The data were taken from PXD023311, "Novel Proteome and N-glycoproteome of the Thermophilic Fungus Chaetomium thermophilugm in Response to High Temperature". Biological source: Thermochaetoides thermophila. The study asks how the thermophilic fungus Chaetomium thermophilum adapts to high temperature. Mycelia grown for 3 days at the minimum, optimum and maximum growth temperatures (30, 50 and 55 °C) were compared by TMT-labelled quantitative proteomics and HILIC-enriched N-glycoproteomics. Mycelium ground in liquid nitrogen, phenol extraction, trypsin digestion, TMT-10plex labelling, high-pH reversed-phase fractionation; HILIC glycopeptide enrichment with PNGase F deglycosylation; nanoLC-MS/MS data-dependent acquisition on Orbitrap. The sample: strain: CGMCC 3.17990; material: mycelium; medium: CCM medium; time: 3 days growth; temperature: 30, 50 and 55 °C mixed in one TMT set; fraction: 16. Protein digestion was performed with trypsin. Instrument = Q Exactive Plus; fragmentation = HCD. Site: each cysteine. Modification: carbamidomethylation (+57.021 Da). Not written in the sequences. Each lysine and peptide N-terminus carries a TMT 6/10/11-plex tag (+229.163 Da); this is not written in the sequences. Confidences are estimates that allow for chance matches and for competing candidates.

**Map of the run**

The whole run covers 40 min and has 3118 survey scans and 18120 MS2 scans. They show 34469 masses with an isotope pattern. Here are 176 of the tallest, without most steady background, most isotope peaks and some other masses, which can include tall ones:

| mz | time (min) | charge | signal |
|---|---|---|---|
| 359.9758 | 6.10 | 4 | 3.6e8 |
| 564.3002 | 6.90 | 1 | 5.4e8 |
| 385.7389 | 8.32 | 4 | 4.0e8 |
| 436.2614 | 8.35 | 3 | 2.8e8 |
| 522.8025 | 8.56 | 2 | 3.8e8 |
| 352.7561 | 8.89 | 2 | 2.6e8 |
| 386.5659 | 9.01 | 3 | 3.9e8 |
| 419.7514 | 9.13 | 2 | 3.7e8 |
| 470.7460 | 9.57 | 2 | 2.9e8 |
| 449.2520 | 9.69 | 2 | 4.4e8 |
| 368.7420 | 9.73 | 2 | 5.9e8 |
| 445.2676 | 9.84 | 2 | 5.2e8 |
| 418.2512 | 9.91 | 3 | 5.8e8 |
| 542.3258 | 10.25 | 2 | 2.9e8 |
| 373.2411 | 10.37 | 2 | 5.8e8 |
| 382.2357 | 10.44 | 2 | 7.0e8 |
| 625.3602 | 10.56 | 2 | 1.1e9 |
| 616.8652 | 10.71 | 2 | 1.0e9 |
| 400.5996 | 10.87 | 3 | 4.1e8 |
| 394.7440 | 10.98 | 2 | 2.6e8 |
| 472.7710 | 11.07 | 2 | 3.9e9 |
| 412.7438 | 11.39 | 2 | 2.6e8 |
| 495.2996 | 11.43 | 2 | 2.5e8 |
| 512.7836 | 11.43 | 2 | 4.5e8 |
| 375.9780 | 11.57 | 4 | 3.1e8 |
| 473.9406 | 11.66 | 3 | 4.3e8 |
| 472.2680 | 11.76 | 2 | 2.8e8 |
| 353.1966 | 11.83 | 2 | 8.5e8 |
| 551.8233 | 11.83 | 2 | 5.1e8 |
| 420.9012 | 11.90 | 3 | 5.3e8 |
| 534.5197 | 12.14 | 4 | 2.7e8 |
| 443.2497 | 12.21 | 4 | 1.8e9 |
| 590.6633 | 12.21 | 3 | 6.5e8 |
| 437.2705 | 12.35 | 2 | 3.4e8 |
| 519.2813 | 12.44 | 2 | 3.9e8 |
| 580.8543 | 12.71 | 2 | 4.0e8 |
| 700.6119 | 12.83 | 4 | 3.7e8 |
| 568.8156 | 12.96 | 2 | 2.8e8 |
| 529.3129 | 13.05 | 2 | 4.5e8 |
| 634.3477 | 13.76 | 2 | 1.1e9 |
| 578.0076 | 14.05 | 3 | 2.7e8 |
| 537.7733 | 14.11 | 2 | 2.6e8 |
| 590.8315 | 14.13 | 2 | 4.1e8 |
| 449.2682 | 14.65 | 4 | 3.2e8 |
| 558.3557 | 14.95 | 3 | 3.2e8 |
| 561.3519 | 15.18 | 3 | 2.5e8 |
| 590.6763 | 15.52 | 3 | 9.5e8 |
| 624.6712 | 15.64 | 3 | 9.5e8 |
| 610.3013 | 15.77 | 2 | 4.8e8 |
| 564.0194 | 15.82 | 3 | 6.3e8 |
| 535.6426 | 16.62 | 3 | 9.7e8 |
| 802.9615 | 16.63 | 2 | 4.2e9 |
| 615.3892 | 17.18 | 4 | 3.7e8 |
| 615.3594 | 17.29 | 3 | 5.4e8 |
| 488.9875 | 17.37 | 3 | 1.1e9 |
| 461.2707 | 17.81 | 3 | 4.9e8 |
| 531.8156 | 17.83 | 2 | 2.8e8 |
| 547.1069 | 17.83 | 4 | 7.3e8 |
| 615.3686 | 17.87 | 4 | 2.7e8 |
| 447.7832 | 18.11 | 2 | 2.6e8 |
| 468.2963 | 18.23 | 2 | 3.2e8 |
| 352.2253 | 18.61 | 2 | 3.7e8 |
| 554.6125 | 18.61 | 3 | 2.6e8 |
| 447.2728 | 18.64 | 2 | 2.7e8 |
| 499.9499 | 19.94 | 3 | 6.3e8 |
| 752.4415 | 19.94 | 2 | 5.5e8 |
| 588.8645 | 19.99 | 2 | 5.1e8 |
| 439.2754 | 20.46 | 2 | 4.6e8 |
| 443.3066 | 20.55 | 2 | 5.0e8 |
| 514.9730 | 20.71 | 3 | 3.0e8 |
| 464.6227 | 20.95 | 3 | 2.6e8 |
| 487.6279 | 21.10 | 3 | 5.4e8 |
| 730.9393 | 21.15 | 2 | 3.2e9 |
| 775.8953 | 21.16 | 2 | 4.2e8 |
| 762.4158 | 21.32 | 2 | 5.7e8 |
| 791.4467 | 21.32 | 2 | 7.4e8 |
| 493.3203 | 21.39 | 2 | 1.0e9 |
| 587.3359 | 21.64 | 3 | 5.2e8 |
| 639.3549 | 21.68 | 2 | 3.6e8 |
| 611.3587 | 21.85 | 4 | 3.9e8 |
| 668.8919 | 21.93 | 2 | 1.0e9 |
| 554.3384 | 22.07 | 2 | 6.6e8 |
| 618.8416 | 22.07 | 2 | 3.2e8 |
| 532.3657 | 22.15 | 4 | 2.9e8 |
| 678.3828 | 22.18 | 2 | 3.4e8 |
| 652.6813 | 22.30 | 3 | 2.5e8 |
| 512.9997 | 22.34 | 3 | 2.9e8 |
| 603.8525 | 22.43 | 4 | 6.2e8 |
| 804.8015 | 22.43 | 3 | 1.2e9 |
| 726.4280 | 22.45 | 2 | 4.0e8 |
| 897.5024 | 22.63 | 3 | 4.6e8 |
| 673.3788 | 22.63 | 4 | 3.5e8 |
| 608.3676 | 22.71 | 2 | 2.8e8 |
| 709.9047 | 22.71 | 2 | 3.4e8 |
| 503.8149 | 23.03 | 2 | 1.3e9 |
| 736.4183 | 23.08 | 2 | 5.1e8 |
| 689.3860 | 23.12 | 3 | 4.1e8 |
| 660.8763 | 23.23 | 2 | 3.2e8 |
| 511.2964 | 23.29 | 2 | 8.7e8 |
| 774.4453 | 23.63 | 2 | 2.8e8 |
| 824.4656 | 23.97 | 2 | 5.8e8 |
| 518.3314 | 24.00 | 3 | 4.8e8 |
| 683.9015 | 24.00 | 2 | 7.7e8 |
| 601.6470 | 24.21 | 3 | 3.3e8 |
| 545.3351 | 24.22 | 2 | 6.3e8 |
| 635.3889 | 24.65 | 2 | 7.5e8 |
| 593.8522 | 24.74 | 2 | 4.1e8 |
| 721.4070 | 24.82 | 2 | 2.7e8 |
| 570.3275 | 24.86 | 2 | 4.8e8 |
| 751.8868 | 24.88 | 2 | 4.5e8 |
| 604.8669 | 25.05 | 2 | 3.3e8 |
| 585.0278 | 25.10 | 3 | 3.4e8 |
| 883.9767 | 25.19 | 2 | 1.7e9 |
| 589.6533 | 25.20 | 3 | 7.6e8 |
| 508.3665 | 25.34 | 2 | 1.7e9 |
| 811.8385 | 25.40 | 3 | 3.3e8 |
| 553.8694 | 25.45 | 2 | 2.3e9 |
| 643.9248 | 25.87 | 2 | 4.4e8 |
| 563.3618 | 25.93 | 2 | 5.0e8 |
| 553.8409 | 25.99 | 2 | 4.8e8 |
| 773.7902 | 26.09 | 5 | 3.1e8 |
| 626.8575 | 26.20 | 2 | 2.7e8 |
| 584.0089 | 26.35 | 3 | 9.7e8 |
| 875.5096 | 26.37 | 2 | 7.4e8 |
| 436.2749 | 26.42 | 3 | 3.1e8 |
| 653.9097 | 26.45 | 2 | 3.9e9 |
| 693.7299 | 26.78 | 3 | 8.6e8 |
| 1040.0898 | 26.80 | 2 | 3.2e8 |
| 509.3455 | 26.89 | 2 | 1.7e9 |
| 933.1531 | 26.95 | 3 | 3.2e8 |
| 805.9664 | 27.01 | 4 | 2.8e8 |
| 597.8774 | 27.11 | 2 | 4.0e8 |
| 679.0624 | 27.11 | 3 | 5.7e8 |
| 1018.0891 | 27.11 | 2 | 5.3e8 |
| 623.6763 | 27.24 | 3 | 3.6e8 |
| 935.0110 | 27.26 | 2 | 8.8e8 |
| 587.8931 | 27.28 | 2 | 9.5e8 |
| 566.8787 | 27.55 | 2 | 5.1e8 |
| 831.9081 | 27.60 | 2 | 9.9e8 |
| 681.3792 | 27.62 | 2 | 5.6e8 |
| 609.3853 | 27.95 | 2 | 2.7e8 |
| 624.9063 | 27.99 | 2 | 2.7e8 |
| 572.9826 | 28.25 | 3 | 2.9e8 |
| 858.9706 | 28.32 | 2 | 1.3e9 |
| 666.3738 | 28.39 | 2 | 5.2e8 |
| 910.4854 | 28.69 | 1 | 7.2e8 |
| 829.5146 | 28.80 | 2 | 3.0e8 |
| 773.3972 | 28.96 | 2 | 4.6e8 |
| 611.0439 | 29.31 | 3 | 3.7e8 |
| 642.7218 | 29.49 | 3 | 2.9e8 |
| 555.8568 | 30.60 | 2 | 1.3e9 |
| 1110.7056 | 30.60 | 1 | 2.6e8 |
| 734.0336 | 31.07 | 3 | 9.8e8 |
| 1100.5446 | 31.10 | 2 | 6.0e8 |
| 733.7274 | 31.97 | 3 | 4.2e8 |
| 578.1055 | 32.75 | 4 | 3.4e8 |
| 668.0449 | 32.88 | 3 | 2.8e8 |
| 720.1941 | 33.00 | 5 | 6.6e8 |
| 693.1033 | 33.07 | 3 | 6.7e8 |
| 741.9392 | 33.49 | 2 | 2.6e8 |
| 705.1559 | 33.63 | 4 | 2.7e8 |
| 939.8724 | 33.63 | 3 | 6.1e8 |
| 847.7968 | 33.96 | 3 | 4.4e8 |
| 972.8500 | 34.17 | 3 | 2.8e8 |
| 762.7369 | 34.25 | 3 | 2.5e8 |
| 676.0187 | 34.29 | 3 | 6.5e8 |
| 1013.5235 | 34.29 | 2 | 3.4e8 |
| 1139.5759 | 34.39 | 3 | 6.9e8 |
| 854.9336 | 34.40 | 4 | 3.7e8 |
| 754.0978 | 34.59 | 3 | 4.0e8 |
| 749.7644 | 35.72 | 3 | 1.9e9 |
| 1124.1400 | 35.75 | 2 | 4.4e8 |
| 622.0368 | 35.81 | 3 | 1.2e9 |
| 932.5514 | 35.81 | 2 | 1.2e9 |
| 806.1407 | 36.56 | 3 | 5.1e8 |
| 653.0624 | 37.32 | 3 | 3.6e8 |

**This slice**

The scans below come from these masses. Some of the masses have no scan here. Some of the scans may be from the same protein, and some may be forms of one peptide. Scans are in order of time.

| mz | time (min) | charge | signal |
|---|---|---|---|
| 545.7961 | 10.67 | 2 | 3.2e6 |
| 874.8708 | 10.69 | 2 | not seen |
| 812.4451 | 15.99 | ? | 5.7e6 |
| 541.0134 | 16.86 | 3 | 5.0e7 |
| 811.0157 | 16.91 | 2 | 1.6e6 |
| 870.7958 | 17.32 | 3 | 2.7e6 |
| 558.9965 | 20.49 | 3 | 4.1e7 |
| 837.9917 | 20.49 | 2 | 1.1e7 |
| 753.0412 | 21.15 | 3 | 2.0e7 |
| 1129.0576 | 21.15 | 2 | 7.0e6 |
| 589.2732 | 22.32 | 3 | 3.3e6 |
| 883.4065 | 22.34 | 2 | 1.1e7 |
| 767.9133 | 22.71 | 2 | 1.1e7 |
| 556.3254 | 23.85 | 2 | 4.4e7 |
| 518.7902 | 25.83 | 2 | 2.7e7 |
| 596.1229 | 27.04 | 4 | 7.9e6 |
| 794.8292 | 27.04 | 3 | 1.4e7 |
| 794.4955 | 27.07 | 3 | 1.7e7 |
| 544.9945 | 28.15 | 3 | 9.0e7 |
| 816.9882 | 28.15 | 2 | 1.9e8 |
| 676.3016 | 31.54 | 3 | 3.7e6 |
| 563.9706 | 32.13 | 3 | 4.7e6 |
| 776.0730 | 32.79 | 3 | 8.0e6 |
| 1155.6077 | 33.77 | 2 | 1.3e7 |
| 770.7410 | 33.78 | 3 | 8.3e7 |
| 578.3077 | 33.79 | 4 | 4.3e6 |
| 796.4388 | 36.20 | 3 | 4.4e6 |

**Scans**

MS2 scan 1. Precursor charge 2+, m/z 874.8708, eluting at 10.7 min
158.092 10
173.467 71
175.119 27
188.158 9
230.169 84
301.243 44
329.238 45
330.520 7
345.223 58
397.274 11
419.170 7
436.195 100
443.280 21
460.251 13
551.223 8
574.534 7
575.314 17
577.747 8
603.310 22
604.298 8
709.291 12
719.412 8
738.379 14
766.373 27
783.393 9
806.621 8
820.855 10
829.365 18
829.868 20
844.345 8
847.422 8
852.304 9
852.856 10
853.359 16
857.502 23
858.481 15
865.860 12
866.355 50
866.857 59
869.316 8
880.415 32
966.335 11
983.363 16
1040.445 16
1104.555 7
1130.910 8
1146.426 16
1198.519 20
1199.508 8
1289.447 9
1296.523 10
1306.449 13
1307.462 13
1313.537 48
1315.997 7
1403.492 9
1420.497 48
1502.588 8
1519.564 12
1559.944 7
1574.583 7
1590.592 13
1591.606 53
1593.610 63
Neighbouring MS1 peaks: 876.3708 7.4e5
Best match: VNCYNCGTDCTR
Probability correct: 99%
Could also be: none
From: Uncharacterized protein (CTHT_0034160, G0S647, Chaetomium thermophilum)
Annotated peaks:
158.092	y1-NH3
175.119	y1
230.169	whole tag
301.243	a1
329.238	b1
419.170	y3-NH3
436.195	y3
443.280	b2
551.223	y4
575.314	a3
603.310	b3
709.291	y6
738.379	a4
766.373	b4
865.860	p-H2O^2+
866.355	p-NH3^2+
866.857	p-NH3^2+ M+1
869.316	y7
880.415	b5
966.335	y8-NH3
983.363	y8
1040.445	b6
1146.426	y9
1198.519	b8
1296.523	b9-NH3
1306.449	y10
1307.462	y10 M+1
1313.537	b9
1420.497	y11

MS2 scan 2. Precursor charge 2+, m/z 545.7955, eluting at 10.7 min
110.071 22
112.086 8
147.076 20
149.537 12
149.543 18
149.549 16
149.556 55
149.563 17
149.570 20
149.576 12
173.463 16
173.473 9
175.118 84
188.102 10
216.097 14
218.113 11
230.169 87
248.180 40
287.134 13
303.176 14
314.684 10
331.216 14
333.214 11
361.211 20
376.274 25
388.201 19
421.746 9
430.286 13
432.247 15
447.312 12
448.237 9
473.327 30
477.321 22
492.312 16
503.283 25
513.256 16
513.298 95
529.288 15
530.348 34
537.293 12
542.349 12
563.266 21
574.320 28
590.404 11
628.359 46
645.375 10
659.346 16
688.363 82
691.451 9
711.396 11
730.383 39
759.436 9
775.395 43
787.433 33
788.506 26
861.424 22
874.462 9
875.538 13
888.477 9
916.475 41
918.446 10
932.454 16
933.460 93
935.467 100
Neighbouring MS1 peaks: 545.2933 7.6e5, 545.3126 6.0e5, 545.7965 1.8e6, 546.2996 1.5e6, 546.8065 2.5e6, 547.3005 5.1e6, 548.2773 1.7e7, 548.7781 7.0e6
Best match: MAAANVER
Probability correct: 99%
Could also be: none
From: Uncharacterized protein (CTHT_0054300, G0SBP4, Chaetomium thermophilum)
Annotated peaks:
112.086	Imm-R-NH3
175.118	y1
230.169	whole tag
287.134	y2-NH3
333.214	a1
361.211	b1
432.247	b2
503.283	b3
574.320	b4
659.346	y6
688.363	b5
730.383	y7
759.436	a6
787.433	b6
888.477	a7
916.475	b7

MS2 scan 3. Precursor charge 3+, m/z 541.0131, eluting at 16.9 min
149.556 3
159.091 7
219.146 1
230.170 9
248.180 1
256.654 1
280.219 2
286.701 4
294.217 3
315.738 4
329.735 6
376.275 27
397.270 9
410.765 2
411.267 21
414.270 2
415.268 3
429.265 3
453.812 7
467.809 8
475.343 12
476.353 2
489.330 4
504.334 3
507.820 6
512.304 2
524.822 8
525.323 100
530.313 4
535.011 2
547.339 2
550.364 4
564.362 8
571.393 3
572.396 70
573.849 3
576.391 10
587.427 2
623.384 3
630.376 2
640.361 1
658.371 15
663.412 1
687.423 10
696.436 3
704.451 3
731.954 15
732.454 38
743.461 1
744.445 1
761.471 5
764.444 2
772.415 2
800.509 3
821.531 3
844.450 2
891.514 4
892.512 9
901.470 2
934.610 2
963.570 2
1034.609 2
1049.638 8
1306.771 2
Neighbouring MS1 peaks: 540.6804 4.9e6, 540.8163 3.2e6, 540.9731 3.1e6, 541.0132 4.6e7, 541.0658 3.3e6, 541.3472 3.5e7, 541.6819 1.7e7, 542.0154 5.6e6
Best match: KAYIDPVK
Probability correct: 99%
Could also be: none
From: Putative heat shock protein (CTHT_0055270, G0SBY8, Chaetomium thermophilum)
Annotated peaks:
230.170	whole tag
286.701	y3^2+
294.217	b1^2+
329.735	b2^2+
376.275	y1
411.267	b3^2+
467.809	b4^2+
475.343	y2
525.323	b5^2+
535.011	p-H2O^3+
572.396	y3
573.849	b6^2+
587.427	b1
623.384	b7^2+
687.423	y4
800.509	y5
821.531	b3
934.610	b4
963.570	y6
1034.609	y7
1049.638	b5

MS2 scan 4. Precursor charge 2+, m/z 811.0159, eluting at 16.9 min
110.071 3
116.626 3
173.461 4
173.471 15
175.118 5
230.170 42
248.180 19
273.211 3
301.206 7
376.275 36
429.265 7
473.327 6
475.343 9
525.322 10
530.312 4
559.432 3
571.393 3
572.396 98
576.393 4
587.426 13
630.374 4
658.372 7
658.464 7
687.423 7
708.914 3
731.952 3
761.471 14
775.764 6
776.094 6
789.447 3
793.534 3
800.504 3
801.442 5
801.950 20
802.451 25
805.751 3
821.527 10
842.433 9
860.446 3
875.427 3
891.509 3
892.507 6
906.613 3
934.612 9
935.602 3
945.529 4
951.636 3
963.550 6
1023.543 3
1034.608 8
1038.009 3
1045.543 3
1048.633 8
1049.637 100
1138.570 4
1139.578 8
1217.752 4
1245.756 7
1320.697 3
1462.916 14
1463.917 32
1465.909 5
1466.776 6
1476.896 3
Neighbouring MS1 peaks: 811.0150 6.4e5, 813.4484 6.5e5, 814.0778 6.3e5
The same neutral mass as scan 3, at another charge and at about the same time. The peaks in common include scan 3's b5, b5^2+, y1, y2, y3, y4, y5 and y7.
Best match: KAYIDPVK
Probability correct: 99%
Could also be: none
From: Putative heat shock protein (CTHT_0055270, G0SBY8, Chaetomium thermophilum)
Annotated peaks:
230.170	whole tag
376.275	y1
475.343	y2
525.322	b5^2+
559.432	a1
572.396	y3
587.426	b1
658.464	b2
687.423	y4
793.534	a3
800.504	y5
821.527	b3
906.613	a4
934.612	b4
1034.608	y7
1049.637	b5
1245.756	b7

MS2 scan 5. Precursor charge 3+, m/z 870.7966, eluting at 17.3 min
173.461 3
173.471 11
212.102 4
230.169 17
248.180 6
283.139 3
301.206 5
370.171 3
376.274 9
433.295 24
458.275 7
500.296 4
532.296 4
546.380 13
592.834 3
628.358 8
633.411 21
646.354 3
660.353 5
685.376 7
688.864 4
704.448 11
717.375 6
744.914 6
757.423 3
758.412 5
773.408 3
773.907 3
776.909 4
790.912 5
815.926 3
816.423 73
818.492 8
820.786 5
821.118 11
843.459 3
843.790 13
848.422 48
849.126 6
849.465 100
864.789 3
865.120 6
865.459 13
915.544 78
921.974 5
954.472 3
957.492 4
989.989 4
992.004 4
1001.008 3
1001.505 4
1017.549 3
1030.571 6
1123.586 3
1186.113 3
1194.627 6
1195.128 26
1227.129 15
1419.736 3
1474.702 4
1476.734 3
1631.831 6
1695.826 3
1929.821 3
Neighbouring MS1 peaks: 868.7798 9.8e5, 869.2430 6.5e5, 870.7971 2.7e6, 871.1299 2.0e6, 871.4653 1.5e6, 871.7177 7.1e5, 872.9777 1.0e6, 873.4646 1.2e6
Best match: AM[+15.9949]EKEAGGAGGFDPNASIGK
Probability correct: 99%
Could also be: none
From: Putative heat shock protein (CTHT_0055270, G0SBY8, Chaetomium thermophilum)
Annotated peaks:
230.169	whole tag
283.139	int. PNA
301.206	b1
370.171	int. PNAS
376.274	y1
433.295	y2
458.275	y7^2+
532.296	b5^2+
546.380	y3
633.411	y4
660.353	b9^2+
688.864	b10^2+
704.448	y5
717.375	b11^2+
790.912	b12^2+
818.492	y6
848.422	b13^2+
849.465	p-CH4SO^3+
864.789	p-H2O^3+
865.120	p-NH3^3+
865.459	p-NH3^3+ M+1
915.544	y7
1017.549	y17^2+
1030.571	y8
1419.736	y13
1631.831	b13-CH4SO
1695.826	b13

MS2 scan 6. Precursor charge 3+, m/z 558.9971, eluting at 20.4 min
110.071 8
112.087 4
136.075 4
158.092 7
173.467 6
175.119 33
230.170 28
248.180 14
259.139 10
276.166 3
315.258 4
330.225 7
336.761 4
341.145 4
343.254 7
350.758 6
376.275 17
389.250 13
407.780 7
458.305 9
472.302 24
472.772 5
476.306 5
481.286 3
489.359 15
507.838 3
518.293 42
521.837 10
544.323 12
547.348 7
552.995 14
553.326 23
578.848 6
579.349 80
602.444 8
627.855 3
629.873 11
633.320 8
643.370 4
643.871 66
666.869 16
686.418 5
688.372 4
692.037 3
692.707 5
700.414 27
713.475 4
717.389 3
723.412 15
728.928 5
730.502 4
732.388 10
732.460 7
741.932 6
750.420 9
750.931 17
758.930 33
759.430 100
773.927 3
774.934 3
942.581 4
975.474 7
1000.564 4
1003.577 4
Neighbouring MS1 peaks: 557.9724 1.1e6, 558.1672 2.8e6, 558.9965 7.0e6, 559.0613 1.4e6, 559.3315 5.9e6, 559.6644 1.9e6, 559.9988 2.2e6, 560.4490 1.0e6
Best match: LKNEVDELTR
Probability correct: 99%
Could also be: none
From: Putative calcium ion binding protein (CTHT_0015240, G0S1Y0, Chaetomium thermophilum)
Annotated peaks:
112.087	Imm-R-NH3
158.092	y1-NH3
175.119	y1
230.170	whole tag
259.139	y2-NH3
276.166	y2
315.258	a1
343.254	b1
350.758	b2^2+
389.250	y3
407.780	b3^2+
472.302	b4^2+
518.293	y4
521.837	b5^2+
552.995	p-H2O^3+
553.326	p-NH3^3+
579.349	b6^2+
633.320	y5
643.871	b7^2+
666.869	y9^2+
700.414	b8^2+
732.388	y6
741.932	b9-H2O^2+
750.931	b9^2+
975.474	y8

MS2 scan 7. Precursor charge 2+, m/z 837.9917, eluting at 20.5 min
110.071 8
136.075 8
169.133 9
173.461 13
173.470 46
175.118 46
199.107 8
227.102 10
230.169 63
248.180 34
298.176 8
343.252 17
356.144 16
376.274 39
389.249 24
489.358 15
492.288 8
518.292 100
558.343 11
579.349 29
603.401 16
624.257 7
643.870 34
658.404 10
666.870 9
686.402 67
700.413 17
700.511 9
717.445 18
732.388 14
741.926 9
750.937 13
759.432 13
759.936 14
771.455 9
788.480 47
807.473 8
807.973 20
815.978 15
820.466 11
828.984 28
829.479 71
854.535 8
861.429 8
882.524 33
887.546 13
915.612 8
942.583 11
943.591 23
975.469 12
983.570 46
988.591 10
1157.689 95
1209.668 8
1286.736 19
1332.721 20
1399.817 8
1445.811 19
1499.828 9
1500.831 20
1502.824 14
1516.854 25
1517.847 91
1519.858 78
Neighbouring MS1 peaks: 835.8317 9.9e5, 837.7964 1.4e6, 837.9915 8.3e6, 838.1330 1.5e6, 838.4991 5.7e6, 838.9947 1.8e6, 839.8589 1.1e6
The same neutral mass as scan 6, in a different charge state and at about the same time. The peaks in common include that scan's b8^2+, b9^2+, y1, y3, y4, y6, y8 and y9^2+.
Best match: LKNEVDELTR
Probability correct: 99%
Could also be: none
From: Putative calcium ion binding protein (CTHT_0015240, G0S1Y0, Chaetomium thermophilum)
Annotated peaks:
175.118	y1
230.169	whole tag
343.252	b1
389.249	y3
518.292	y4
579.349	b6^2+
643.870	b7^2+
666.870	y9^2+
700.413	b8^2+
700.511	b2
732.388	y6
741.926	b9-H2O^2+
750.937	b9^2+
828.984	p-H2O^2+
829.479	p-NH3^2+
861.429	y7
943.591	b4
975.469	y8
1157.689	b6
1286.736	b7
1332.721	y9
1399.817	b8

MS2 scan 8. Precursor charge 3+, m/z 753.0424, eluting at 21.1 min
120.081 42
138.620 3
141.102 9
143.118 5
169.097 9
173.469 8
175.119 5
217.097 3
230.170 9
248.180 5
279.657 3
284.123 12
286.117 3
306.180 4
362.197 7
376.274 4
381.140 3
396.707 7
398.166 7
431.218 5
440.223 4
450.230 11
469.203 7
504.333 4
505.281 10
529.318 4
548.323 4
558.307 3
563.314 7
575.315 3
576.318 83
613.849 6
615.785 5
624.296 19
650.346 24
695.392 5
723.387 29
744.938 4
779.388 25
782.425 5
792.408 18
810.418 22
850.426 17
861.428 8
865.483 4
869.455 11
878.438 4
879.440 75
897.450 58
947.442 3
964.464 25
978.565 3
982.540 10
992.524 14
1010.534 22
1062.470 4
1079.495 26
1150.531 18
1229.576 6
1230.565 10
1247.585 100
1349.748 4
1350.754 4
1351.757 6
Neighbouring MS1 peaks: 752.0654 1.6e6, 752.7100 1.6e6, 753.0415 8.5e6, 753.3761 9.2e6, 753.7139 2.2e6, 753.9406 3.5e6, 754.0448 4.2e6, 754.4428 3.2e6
Best match: STSAFSSLPADNAESLSTSR
Probability correct: 99%
Could also be: none
From: Putative calcium ion binding protein (CTHT_0015240, G0S1Y0, Chaetomium thermophilum)
Annotated peaks:
120.081	Imm-F
141.102	int. PA-CO
169.097	int. PA
175.119	y1
230.170	whole tag
284.123	int. PAD
398.166	int. PADN
450.230	y4
469.203	int. PADNA
505.281	b3
548.323	a4
558.307	b4-H2O
563.314	y5
576.318	b4
615.785	y12-NH3^2+
624.296	y12^2+
650.346	y6
695.392	a5
723.387	b5
779.388	y7
782.425	a6
792.408	b6-H2O
810.418	b6
850.426	y8
869.455	a7
879.440	b7-H2O
897.450	b7
947.442	y9-NH3
964.464	y9
982.540	a8
992.524	b8-H2O
1010.534	b8
1062.470	y10-NH3
1079.495	y10
1150.531	y11
1229.576	y12-H2O
1230.565	y12-NH3
1247.585	y12

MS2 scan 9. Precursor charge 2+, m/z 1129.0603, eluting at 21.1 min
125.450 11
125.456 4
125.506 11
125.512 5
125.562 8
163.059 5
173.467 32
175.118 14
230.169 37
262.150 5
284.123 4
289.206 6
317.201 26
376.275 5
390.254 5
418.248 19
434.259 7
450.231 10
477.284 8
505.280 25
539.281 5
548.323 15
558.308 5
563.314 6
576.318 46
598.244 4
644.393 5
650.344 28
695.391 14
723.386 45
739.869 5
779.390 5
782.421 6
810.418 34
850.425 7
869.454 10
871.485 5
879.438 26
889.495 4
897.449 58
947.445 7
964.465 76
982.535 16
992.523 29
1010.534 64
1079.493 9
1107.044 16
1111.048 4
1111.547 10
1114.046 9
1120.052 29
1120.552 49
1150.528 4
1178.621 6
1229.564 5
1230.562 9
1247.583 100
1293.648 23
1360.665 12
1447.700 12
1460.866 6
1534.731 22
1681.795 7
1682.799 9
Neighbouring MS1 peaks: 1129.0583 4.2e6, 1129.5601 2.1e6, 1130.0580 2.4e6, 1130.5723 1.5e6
Same neutral mass as scan 8, in a different charge state and at about the same time. Shared peaks include that scan's y5, y6, y7, y8, y9, y10, y11 and y12.
Best match: STSAFSSLPADNAESLSTSR
Probability correct: 99%
Could also be: none
From: Putative calcium ion binding protein (CTHT_0015240, G0S1Y0, Chaetomium thermophilum)
Annotated peaks:
175.118	y1
230.169	whole tag
262.150	y2
284.123	int. PAD
289.206	a1
317.201	b1
390.254	a2
418.248	b2
450.231	y4
477.284	a3
505.280	b3
548.323	a4
558.308	b4-H2O
563.314	y5
576.318	b4
598.244	int. PADNAE
650.344	y6
695.391	a5
723.386	b5
779.390	y7
782.421	a6
810.418	b6
850.425	y8
869.454	a7
879.438	b7-H2O
897.449	b7
947.445	y9-NH3
964.465	y9
982.535	a8
992.523	b8-H2O
1010.534	b8
1079.493	y10
1120.052	p-H2O^2+
1120.552	p-NH3^2+
1150.528	y11
1178.621	b10
1229.564	y12-H2O
1230.562	y12-NH3
1247.583	y12
1293.648	b11
1360.665	y13
1447.700	y14
1534.731	y15
1681.795	y16
1682.799	y16 M+1

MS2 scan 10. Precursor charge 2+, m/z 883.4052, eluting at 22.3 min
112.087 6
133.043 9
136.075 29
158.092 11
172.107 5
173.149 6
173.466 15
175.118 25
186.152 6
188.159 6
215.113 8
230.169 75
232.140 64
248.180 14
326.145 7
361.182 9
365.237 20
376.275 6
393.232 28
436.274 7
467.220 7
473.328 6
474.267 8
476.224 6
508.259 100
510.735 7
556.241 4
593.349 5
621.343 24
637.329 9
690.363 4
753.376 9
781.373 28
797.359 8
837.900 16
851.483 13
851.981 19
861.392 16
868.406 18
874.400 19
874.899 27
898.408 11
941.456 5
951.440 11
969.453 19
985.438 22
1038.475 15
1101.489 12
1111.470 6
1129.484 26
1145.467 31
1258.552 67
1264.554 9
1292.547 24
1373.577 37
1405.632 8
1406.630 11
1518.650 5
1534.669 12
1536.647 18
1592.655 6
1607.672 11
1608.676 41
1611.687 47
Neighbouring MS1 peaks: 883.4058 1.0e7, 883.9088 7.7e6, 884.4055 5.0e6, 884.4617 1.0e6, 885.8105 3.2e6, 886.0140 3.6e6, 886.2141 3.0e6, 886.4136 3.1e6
Best match: YDLCSTCYLEGR
Probability correct: 99%
Could also be: none
From: Uncharacterized protein (CTHT_0034160, G0S647, Chaetomium thermophilum)
Annotated peaks:
112.087	Imm-R-NH3
133.043	Imm-C(cam)
136.075	Imm-Y
158.092	y1-NH3
175.118	y1
215.113	y2-NH3
230.169	whole tag
232.140	y2
361.182	y3
365.237	a1
393.232	b1
474.267	y4
508.259	b2
593.349	a3
621.343	b3
637.329	y5
753.376	a4
781.373	b4
797.359	y6
868.406	b5
874.400	p-H2O^2+
874.899	p-NH3^2+
898.408	y7
941.456	a6
951.440	b6-H2O
969.453	b6
985.438	y8
1101.489	a7
1111.470	b7-H2O
1129.484	b7
1145.467	y9
1258.552	y10
1264.554	a8
1292.547	b8
1373.577	y11
1405.632	b9
1406.630	b9 M+1
1534.669	b10

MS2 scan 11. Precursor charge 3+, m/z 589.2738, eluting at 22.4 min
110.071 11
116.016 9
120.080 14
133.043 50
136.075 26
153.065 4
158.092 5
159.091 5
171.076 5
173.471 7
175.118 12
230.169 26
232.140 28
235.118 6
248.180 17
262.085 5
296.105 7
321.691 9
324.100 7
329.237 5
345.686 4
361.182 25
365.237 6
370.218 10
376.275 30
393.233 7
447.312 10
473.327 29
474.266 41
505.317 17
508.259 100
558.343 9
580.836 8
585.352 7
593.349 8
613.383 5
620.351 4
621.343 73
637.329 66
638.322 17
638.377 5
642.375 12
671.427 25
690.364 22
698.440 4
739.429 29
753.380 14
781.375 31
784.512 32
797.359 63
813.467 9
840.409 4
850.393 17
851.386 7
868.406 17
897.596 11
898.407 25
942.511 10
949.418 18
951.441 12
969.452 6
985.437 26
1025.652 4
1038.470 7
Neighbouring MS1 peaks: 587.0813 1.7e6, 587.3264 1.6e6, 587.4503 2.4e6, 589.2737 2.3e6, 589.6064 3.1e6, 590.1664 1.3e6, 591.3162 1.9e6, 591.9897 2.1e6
The same neutral mass as scan 10, at another charge and at about the same time. The peaks in common include that scan's y1, y2, y3, y4, y5, y6, y7 and y8.
Best match: YDLCSTCYLEGR
Probability correct: 99%
Could also be: none
From: Uncharacterized protein (CTHT_0034160, G0S647, Chaetomium thermophilum)
Annotated peaks:
133.043	Imm-C(cam)
136.075	Imm-Y
158.092	y1-NH3
175.118	y1
230.169	whole tag
232.140	y2
262.085	int. TC
296.105	int. CY-CO
324.100	int. CY
361.182	y3
365.237	a1
393.233	b1
474.266	y4
508.259	b2
593.349	a3
621.343	b3
637.329	y5
753.380	a4
781.375	b4
797.359	y6
840.409	a5
850.393	b5-H2O
868.406	b5
898.407	y7
951.441	b6-H2O
969.452	b6
985.437	y8

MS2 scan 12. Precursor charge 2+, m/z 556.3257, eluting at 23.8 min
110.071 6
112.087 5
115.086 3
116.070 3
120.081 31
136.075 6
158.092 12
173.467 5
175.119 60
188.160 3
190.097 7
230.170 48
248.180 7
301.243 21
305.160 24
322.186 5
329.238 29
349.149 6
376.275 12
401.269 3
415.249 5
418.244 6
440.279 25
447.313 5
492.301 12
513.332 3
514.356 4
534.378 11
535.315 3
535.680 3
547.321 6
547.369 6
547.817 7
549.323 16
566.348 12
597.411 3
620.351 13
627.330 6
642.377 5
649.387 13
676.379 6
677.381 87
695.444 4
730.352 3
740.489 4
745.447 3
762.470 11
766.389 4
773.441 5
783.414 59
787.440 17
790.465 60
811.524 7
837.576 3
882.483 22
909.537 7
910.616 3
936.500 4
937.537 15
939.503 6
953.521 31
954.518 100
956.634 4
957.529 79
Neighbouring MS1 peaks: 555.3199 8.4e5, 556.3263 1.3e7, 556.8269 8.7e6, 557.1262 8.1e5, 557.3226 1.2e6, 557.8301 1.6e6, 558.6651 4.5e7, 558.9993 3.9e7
Best match: VYGQLFR
Probability correct: 99%
Could also be: none
From: Putative calcium ion binding protein (CTHT_0015240, G0S1Y0, Chaetomium thermophilum)
Annotated peaks:
112.087	Imm-R-NH3
120.081	Imm-F
136.075	Imm-Y
158.092	y1-NH3
175.119	y1
230.170	whole tag
301.243	a1
305.160	y2-NH3
322.186	y2
329.238	b1
349.149	int. YGQ
418.244	y3-NH3
492.301	b2
547.321	p-H2O^2+
547.817	p-NH3^2+
549.323	b3
620.351	y5
649.387	a4
677.381	b4
762.470	a5
766.389	y6-NH3
773.441	b5-NH3
783.414	y6
790.465	b5
909.537	a6
937.537	b6

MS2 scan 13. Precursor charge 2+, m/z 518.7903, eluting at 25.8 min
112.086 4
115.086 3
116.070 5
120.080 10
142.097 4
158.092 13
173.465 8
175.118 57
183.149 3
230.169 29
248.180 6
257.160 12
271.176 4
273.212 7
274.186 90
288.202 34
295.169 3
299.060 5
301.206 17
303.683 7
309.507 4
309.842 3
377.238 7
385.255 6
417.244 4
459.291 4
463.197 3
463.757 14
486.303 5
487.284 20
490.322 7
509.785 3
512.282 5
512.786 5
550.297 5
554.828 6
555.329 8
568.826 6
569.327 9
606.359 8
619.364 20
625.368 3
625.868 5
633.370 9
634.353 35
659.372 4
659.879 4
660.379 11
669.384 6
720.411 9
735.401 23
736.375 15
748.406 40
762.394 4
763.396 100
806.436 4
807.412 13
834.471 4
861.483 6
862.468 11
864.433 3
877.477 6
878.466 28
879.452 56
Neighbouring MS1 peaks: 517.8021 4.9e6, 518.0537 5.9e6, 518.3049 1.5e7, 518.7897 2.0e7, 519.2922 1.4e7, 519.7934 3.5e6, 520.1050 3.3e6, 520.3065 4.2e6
Best match: unidentified

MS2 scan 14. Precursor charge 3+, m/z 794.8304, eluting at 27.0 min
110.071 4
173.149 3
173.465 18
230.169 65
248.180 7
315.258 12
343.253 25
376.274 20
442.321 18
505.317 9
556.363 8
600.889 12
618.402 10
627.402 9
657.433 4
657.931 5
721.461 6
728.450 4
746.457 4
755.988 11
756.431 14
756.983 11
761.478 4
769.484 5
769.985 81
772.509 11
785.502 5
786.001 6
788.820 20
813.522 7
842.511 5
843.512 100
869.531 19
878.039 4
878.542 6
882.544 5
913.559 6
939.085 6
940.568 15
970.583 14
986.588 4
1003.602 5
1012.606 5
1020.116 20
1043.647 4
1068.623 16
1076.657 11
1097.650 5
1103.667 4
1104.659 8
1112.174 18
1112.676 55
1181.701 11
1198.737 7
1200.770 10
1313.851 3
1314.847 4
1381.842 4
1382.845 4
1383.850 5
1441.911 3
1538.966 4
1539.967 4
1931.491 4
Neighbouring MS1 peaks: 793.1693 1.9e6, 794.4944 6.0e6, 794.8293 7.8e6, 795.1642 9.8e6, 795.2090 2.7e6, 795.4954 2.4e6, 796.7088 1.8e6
Best match: LVNAEIAQLKPQIEK isolated at M+1
Probability correct: 99%
Could also be: none
From: Putative calcium ion binding protein (CTHT_0015240, G0S1Y0, Chaetomium thermophilum)
Annotated peaks:
230.169	whole tag
315.258	a1
343.253	b1
376.274	y1
442.321	b2
505.317	y2
556.363	b3
600.889	y6^2+
618.402	y3
627.402	b4
657.433	y7^2+
657.931	y7^2+ M+1
721.461	y8^2+
728.450	y4-H2O
746.457	y4
756.983	y9^2+
761.478	b10-NH3^2+
769.985	b10^2+
788.820	p-NH3^3+
813.522	y10^2+
843.512	y5
869.531	b6
878.039	y11^2+
878.542	y11^2+ M+1
882.544	b12^2+
913.559	y12^2+
939.085	b13^2+
940.568	b7
970.583	y13^2+
1003.602	b14^2+
1020.116	y14^2+
1068.623	b8
1181.701	b9
1200.770	y6
1313.851	y7
1314.847	y7 M+1
1441.911	y8
1538.966	b10
1539.967	b10 M+1

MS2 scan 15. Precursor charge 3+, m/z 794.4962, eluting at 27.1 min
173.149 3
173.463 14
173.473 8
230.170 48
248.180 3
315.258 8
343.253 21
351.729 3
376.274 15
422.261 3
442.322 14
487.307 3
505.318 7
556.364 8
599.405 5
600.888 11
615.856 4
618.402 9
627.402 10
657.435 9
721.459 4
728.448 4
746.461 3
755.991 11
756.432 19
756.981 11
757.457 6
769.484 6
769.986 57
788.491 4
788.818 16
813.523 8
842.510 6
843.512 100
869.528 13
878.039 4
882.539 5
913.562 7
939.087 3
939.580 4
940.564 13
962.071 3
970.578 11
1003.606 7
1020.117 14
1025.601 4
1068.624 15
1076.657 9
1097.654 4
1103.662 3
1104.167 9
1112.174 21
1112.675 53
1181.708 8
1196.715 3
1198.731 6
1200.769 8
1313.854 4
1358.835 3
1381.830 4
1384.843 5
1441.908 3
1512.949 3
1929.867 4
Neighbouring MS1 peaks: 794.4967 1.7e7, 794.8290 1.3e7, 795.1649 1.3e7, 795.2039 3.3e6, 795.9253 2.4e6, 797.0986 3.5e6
Best match: LVNAEIAQLKPQIEK
Probability correct: 99%
Could also be: none
From: Putative calcium ion binding protein (CTHT_0015240, G0S1Y0, Chaetomium thermophilum)
Annotated peaks:
230.170	whole tag
315.258	a1
343.253	b1
376.274	y1
422.261	y5^2+
442.322	b2
487.307	y2-H2O
505.318	y2
556.364	b3
599.405	a4
600.888	y6^2+
618.402	y3
627.402	b4
657.435	y7^2+
721.459	y8^2+
728.448	y4-H2O
746.461	y4
756.981	y9^2+
769.986	b10^2+
788.491	p-H2O^3+
788.818	p-NH3^3+
813.523	y10^2+
843.512	y5
869.528	b6
878.039	y11^2+
882.539	b12^2+
913.562	y12^2+
939.087	b13^2+
939.580	b13^2+ M+1
940.564	b7
962.071	y13-NH3^2+
970.578	y13^2+
1003.606	b14^2+
1020.117	y14^2+
1068.624	b8
1181.708	b9
1200.769	y6
1313.854	y7
1441.908	y8
1512.949	y9

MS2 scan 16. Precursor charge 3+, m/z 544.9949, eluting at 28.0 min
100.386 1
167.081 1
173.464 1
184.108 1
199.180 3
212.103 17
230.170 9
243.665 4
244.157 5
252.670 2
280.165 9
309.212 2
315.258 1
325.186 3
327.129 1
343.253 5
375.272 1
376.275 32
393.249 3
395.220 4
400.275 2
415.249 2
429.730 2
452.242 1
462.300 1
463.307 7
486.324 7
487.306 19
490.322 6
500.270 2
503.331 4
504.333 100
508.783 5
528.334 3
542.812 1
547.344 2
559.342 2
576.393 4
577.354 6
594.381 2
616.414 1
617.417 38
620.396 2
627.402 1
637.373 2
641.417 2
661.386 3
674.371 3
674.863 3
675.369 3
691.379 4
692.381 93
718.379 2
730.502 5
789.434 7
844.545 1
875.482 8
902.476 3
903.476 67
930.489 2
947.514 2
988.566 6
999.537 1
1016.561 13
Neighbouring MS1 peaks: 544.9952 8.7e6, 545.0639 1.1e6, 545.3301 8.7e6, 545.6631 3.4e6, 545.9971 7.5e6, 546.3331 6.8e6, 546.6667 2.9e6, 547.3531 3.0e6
Best match: LFSDPNLIQK
Probability correct: 99%
Could also be: none
From: Putative heat shock protein (CTHT_0055270, G0SBY8, Chaetomium thermophilum)
Annotated peaks:
184.108	int. PN-CO
212.103	int. PN
230.170	whole tag
244.157	y2-NH3^2+
252.670	y2^2+
309.212	y3^2+
315.258	a1
325.186	int. PNL
327.129	int. DPN
343.253	b1
376.275	y1
486.324	y2-H2O
487.306	y2-NH3
490.322	b2
504.333	y2
559.342	b3-H2O
577.354	b3
617.417	y3
674.371	b4-H2O
692.381	b4
730.502	y4
789.434	b5
844.545	y5
875.482	a6
903.476	b6
988.566	a7
999.537	b7-NH3
1016.561	b7

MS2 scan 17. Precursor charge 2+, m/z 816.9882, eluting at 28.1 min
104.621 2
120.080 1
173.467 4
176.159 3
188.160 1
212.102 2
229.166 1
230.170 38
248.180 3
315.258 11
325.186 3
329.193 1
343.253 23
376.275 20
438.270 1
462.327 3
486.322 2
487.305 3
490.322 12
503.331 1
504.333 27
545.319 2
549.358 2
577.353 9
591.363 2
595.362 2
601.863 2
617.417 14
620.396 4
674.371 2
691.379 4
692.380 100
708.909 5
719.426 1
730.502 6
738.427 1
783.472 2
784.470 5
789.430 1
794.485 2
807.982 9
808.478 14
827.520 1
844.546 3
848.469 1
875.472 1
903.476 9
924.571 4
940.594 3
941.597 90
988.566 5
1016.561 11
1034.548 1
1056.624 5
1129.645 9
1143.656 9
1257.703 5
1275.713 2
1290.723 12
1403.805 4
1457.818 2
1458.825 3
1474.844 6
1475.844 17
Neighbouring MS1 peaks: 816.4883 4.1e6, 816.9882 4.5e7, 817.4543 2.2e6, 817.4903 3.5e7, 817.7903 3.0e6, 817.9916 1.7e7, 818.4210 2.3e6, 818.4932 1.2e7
The same neutral mass as scan 16, in a different charge state and at about the same time. The peaks in common include that scan's b5, b6, b7, y1, y2, y3, y4 and y5.
Best match: LFSDPNLIQK
Probability correct: 99%
Could also be: none
From: Putative heat shock protein (CTHT_0055270, G0SBY8, Chaetomium thermophilum)
Annotated peaks:
120.080	Imm-F
212.102	int. PN
230.170	whole tag
315.258	a1
325.186	int. PNL
343.253	b1
376.275	y1
438.270	int. PNLI
462.327	a2
486.322	y2-H2O
487.305	y2-NH3
490.322	b2
504.333	y2
549.358	a3
577.353	b3
617.417	y3
674.371	b4-H2O
692.380	b4
730.502	y4
789.430	b5
807.982	p-H2O^2+
808.478	p-NH3^2+
827.520	y5-NH3
844.546	y5
903.476	b6
924.571	y6-NH3
941.597	y6
988.566	a7
1016.561	b7
1056.624	y7
1129.645	b8
1143.656	y8
1257.703	b9
1290.723	y9

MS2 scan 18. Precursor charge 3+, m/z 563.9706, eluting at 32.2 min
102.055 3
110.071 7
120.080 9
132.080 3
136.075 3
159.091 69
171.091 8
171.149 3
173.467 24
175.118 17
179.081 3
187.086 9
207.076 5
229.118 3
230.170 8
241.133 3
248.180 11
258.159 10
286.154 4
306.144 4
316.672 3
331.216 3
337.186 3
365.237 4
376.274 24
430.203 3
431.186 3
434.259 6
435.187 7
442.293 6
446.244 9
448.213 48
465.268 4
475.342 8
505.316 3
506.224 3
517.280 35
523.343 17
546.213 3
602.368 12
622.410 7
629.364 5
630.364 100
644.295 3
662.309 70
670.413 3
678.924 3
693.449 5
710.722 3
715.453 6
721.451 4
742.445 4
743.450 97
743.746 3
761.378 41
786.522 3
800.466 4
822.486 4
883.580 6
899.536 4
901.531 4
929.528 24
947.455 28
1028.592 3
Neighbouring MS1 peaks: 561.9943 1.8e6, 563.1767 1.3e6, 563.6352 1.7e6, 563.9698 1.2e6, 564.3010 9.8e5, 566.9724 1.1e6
Best match: TDALIWVVDGTDR
Probability correct: 99%
Could also be: none
From: Putative ADP-ribosylation factor (CTHT_0022370, G0S432, Chaetomium thermophilum)
Annotated peaks:
159.091	Imm-W
175.118	y1
230.170	whole tag
258.159	int. WV-CO
286.154	int. WV
331.216	b1
430.203	y4-H2O
431.186	y4-NH3
446.244	b2
448.213	y4
517.280	b3
546.213	y5-NH3
602.368	a4
630.364	b4
644.295	y6-H2O
662.309	y6
715.453	a5
743.450	b5
761.378	y7
901.531	a6
929.528	b6
947.455	y8
1028.592	b7

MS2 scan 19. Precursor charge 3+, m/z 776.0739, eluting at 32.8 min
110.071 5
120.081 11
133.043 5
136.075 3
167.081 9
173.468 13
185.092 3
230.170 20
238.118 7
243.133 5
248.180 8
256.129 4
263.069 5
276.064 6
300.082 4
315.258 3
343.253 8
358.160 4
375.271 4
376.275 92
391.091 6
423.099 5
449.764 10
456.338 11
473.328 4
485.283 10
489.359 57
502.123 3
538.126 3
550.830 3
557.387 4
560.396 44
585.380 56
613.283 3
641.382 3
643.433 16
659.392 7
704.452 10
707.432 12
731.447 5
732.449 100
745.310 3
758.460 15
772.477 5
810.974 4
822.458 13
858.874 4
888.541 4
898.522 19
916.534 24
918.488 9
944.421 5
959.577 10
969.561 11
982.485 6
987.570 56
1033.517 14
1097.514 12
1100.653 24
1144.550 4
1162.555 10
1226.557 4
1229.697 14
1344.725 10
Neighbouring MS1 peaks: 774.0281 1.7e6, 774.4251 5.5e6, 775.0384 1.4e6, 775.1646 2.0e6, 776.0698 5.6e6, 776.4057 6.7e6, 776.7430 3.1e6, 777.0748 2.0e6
Best match: LLEFPSALEDCDM[+15.9949]AIK
Probability correct: 99%
Could also be: none
From: Putative heat shock protein (CTHT_0055270, G0SBY8, Chaetomium thermophilum)
Annotated peaks:
120.081	Imm-F
133.043	Imm-C(cam)
167.081	int. PS-H2O
185.092	int. PS
230.170	whole tag
238.118	int. PSA-H2O
243.133	int. LE
256.129	int. PSA
263.069	int. DM[+15.9949]
276.064	int. DC
315.258	a1
343.253	b1
358.160	int. LED
376.275	y1
391.091	int. DCD
423.099	int. CDM[+15.9949]
456.338	b2
489.359	y2
538.126	int. DCDM[+15.9949]
557.387	a3
560.396	y3
585.380	b3
613.283	int. PSALED
643.433	y4-CH4SO
704.452	a4
707.432	y4
732.449	b4
758.460	y5-CH4SO
822.458	y5
888.541	a6
898.522	b6-H2O
916.534	b6
918.488	y6-CH4SO
959.577	a7
969.561	b7-H2O
982.485	y6
987.570	b7
1033.517	y7-CH4SO
1097.514	y7
1100.653	b8
1162.555	y8-CH4SO
1226.557	y8
1229.697	b9
1344.725	b10

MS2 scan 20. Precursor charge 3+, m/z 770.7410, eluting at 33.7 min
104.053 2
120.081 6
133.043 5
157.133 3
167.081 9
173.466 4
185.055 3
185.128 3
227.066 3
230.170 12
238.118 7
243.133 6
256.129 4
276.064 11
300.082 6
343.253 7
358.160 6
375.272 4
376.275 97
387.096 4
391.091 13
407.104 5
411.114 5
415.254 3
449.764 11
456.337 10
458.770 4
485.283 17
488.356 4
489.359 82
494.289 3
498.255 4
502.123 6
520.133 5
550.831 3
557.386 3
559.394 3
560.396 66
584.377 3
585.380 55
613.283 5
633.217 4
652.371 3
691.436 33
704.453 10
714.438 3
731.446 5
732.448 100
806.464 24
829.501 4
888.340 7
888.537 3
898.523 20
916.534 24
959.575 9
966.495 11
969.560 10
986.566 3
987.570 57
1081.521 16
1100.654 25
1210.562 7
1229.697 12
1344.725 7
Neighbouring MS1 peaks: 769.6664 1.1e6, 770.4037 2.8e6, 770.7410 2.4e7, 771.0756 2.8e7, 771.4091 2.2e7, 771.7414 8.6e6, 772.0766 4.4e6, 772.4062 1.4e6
Relative to scan 19, the neutral mass is about 16.00 Da lighter. The peaks in common include scan 19's b6, b7, b8, b9, b10, y1, y2 and y3. Moved by the same mass: that scan's y4 to 691.436, y5 to 806.464, y6 to 966.495, y7 to 1081.521, y8 to 1210.562.
Best match: LLEFPSALEDCDMAIK
Probability correct: 99%
Could also be: none
From: Putative heat shock protein (CTHT_0055270, G0SBY8, Chaetomium thermophilum)
Annotated peaks:
104.053	Imm-M
120.081	Imm-F
133.043	Imm-C(cam)
157.133	int. AL-CO
185.128	int. AL
230.170	whole tag
238.118	int. PSA-H2O
243.133	int. LE
256.129	int. PSA
276.064	int. DC
343.253	b1
358.160	int. LED
376.275	y1
391.091	int. DCD
407.104	int. CDM
456.337	b2
489.359	y2
498.255	int. PSALE
520.133	int. EDCD
557.386	a3
560.396	y3
585.380	b3
613.283	int. PSALED
691.436	y4
704.453	a4
714.438	b4-H2O
732.448	b4
806.464	y5
829.501	b5
888.537	a6
898.523	b6-H2O
916.534	b6
959.575	a7
966.495	y6
969.560	b7-H2O
987.570	b7
1081.521	y7
1100.654	b8
1210.562	y8
1229.697	b9
1344.725	b10

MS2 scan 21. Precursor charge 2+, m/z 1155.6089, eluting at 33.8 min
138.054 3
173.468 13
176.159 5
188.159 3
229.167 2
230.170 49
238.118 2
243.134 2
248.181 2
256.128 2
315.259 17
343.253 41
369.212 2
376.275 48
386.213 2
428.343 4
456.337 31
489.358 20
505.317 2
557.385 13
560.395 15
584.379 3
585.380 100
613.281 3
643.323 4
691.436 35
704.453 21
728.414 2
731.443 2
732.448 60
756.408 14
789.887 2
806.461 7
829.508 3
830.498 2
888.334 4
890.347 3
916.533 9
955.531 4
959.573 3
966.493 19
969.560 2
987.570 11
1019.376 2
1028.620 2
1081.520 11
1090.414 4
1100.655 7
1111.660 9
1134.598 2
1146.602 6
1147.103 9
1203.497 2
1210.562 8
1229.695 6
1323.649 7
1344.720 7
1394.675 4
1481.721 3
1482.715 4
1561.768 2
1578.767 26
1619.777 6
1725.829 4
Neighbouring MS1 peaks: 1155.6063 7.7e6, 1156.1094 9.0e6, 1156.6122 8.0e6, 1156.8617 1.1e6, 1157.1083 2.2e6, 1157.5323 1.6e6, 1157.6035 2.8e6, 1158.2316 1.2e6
The same neutral mass as scan 20, at another charge and at about the same time. Shared peaks include that scan's y1, y2, y3, y4, y5, y6, y7 and y8.
Best match: LLEFPSALEDCDMAIK
Probability correct: 99%
Could also be: none
From: Putative heat shock protein (CTHT_0055270, G0SBY8, Chaetomium thermophilum)
Annotated peaks:
230.170	whole tag
238.118	int. PSA-H2O
243.134	int. LE
256.128	int. PSA
315.259	a1
343.253	b1
369.212	int. PSAL
376.275	y1
428.343	a2
456.337	b2
489.358	y2
557.385	a3
560.395	y3
585.380	b3
613.281	int. PSALED
691.436	y4
704.453	a4
732.448	b4
789.887	y12^2+
806.461	y5
829.508	b5
916.533	b6
959.573	a7
966.493	y6
969.560	b7-H2O
987.570	b7
1081.520	y7
1100.655	b8
1146.602	p-H2O^2+
1147.103	p-NH3^2+
1210.562	y8
1229.695	b9
1323.649	y9
1344.720	b10
1394.675	y10
1481.721	y11
1482.715	y11 M+1
1578.767	y12
1619.777	b12
1725.829	y13

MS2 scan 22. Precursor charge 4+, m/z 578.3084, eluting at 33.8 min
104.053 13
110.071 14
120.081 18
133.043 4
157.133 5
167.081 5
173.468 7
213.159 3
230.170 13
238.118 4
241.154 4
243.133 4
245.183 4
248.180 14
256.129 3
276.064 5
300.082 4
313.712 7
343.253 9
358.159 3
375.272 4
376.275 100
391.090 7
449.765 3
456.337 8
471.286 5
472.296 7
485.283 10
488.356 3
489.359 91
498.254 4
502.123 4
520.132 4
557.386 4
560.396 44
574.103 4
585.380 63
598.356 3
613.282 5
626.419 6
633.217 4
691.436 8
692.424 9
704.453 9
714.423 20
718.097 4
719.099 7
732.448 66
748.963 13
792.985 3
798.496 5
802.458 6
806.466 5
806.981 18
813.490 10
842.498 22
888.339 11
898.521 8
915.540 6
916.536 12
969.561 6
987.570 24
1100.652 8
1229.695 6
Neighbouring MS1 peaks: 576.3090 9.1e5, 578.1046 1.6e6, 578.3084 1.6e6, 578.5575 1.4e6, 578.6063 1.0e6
The same neutral mass as scan 21, at another charge and at about the same time. Shared peaks include scan 21's b7, b8, b9, y1, y2, y3, y4 and y5.
Best match: LLEFPSALEDCDMAIK
Probability correct: 99%
Could also be: none
From: Putative heat shock protein (CTHT_0055270, G0SBY8, Chaetomium thermophilum)
Annotated peaks:
104.053	Imm-M
120.081	Imm-F
133.043	Imm-C(cam)
230.170	whole tag
238.118	int. PSA-H2O
243.133	int. LE
245.183	y2^2+
256.129	int. PSA
276.064	int. DC
343.253	b1
358.159	int. LED
376.275	y1
391.090	int. DCD
456.337	b2
489.359	y2
498.254	int. PSALE
520.132	int. EDCD
557.386	a3
560.396	y3
585.380	b3
613.282	int. PSALED
691.436	y4
704.453	a4
732.448	b4
806.466	y5
898.521	b6-H2O
916.536	b6
969.561	b7-H2O
987.570	b7
1100.652	b8
1229.695	b9

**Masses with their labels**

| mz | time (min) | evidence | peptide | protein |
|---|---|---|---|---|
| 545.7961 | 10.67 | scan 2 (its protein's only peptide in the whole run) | MAAANVER | Uncharacterized protein (G0SBP4) (rests on one peptide) |
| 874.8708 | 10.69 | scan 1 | VNCYNCGTDCTR | Uncharacterized protein (G0S647) |
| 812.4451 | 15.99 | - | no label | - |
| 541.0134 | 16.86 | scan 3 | KAYIDPVK | Putative heat shock protein (G0SBY8) |
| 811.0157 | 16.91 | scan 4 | KAYIDPVK | Putative heat shock protein (G0SBY8) |
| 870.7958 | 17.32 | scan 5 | AM[+15.9949]EKEAGGAGGFDPNASIGK | Putative heat shock protein (G0SBY8) |
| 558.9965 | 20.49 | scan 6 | LKNEVDELTR | Putative calcium ion binding protein (G0S1Y0) |
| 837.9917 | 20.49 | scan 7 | LKNEVDELTR | Putative calcium ion binding protein (G0S1Y0) |
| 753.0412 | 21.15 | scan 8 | STSAFSSLPADNAESLSTSR | Putative calcium ion binding protein (G0S1Y0) |
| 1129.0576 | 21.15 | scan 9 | STSAFSSLPADNAESLSTSR | Putative calcium ion binding protein (G0S1Y0) |
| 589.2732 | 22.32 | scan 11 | YDLCSTCYLEGR | Uncharacterized protein (G0S647) |
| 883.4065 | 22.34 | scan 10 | YDLCSTCYLEGR | Uncharacterized protein (G0S647) |
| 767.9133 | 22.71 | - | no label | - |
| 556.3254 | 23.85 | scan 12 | VYGQLFR | Putative calcium ion binding protein (G0S1Y0) |
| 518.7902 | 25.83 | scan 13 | no label | - |
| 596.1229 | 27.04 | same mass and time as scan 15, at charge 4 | LVNAEIAQLKPQIEK | Putative calcium ion binding protein (G0S1Y0) |
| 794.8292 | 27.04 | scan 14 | LVNAEIAQLKPQIEK isolated at M+1 | Putative calcium ion binding protein (G0S1Y0) |
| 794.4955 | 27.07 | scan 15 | LVNAEIAQLKPQIEK | Putative calcium ion binding protein (G0S1Y0) |
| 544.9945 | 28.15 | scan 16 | LFSDPNLIQK | Putative heat shock protein (G0SBY8) |
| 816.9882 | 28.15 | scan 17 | LFSDPNLIQK | Putative heat shock protein (G0SBY8) |
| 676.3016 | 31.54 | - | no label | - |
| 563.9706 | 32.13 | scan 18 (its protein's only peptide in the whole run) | TDALIWVVDGTDR | Putative ADP-ribosylation factor (G0S432) (rests on one peptide) |
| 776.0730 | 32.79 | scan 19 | LLEFPSALEDCDM[+15.9949]AIK | Putative heat shock protein (G0SBY8) |
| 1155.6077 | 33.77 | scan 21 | LLEFPSALEDCDMAIK | Putative heat shock protein (G0SBY8) |
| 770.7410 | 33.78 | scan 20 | LLEFPSALEDCDMAIK | Putative heat shock protein (G0SBY8) |
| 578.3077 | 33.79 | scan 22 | LLEFPSALEDCDMAIK | Putative heat shock protein (G0SBY8) |
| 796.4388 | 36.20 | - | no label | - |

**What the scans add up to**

- Scans 1, 10 and 11: 2 peptides of Uncharacterized protein (CTHT_0034160, G0S647, Chaetomium thermophilum). These scans cover residues 318-329 and 345-356 of its 686 residues.
- Scans 3, 4, 5, 16, 17, 19, 20, 21 and 22: 4 peptides of Putative heat shock protein (CTHT_0055270, G0SBY8, Chaetomium thermophilum). These scans cover residues 118-147, 383-390 and 438-453 of its 583 residues.
- Scans 6, 7, 8, 9, 12, 14 and 15: 4 peptides of Putative calcium ion binding protein (CTHT_0015240, G0S1Y0, Chaetomium thermophilum). These scans cover residues 22-28, 637-651, 680-689 and 804-823 of its 1274 residues.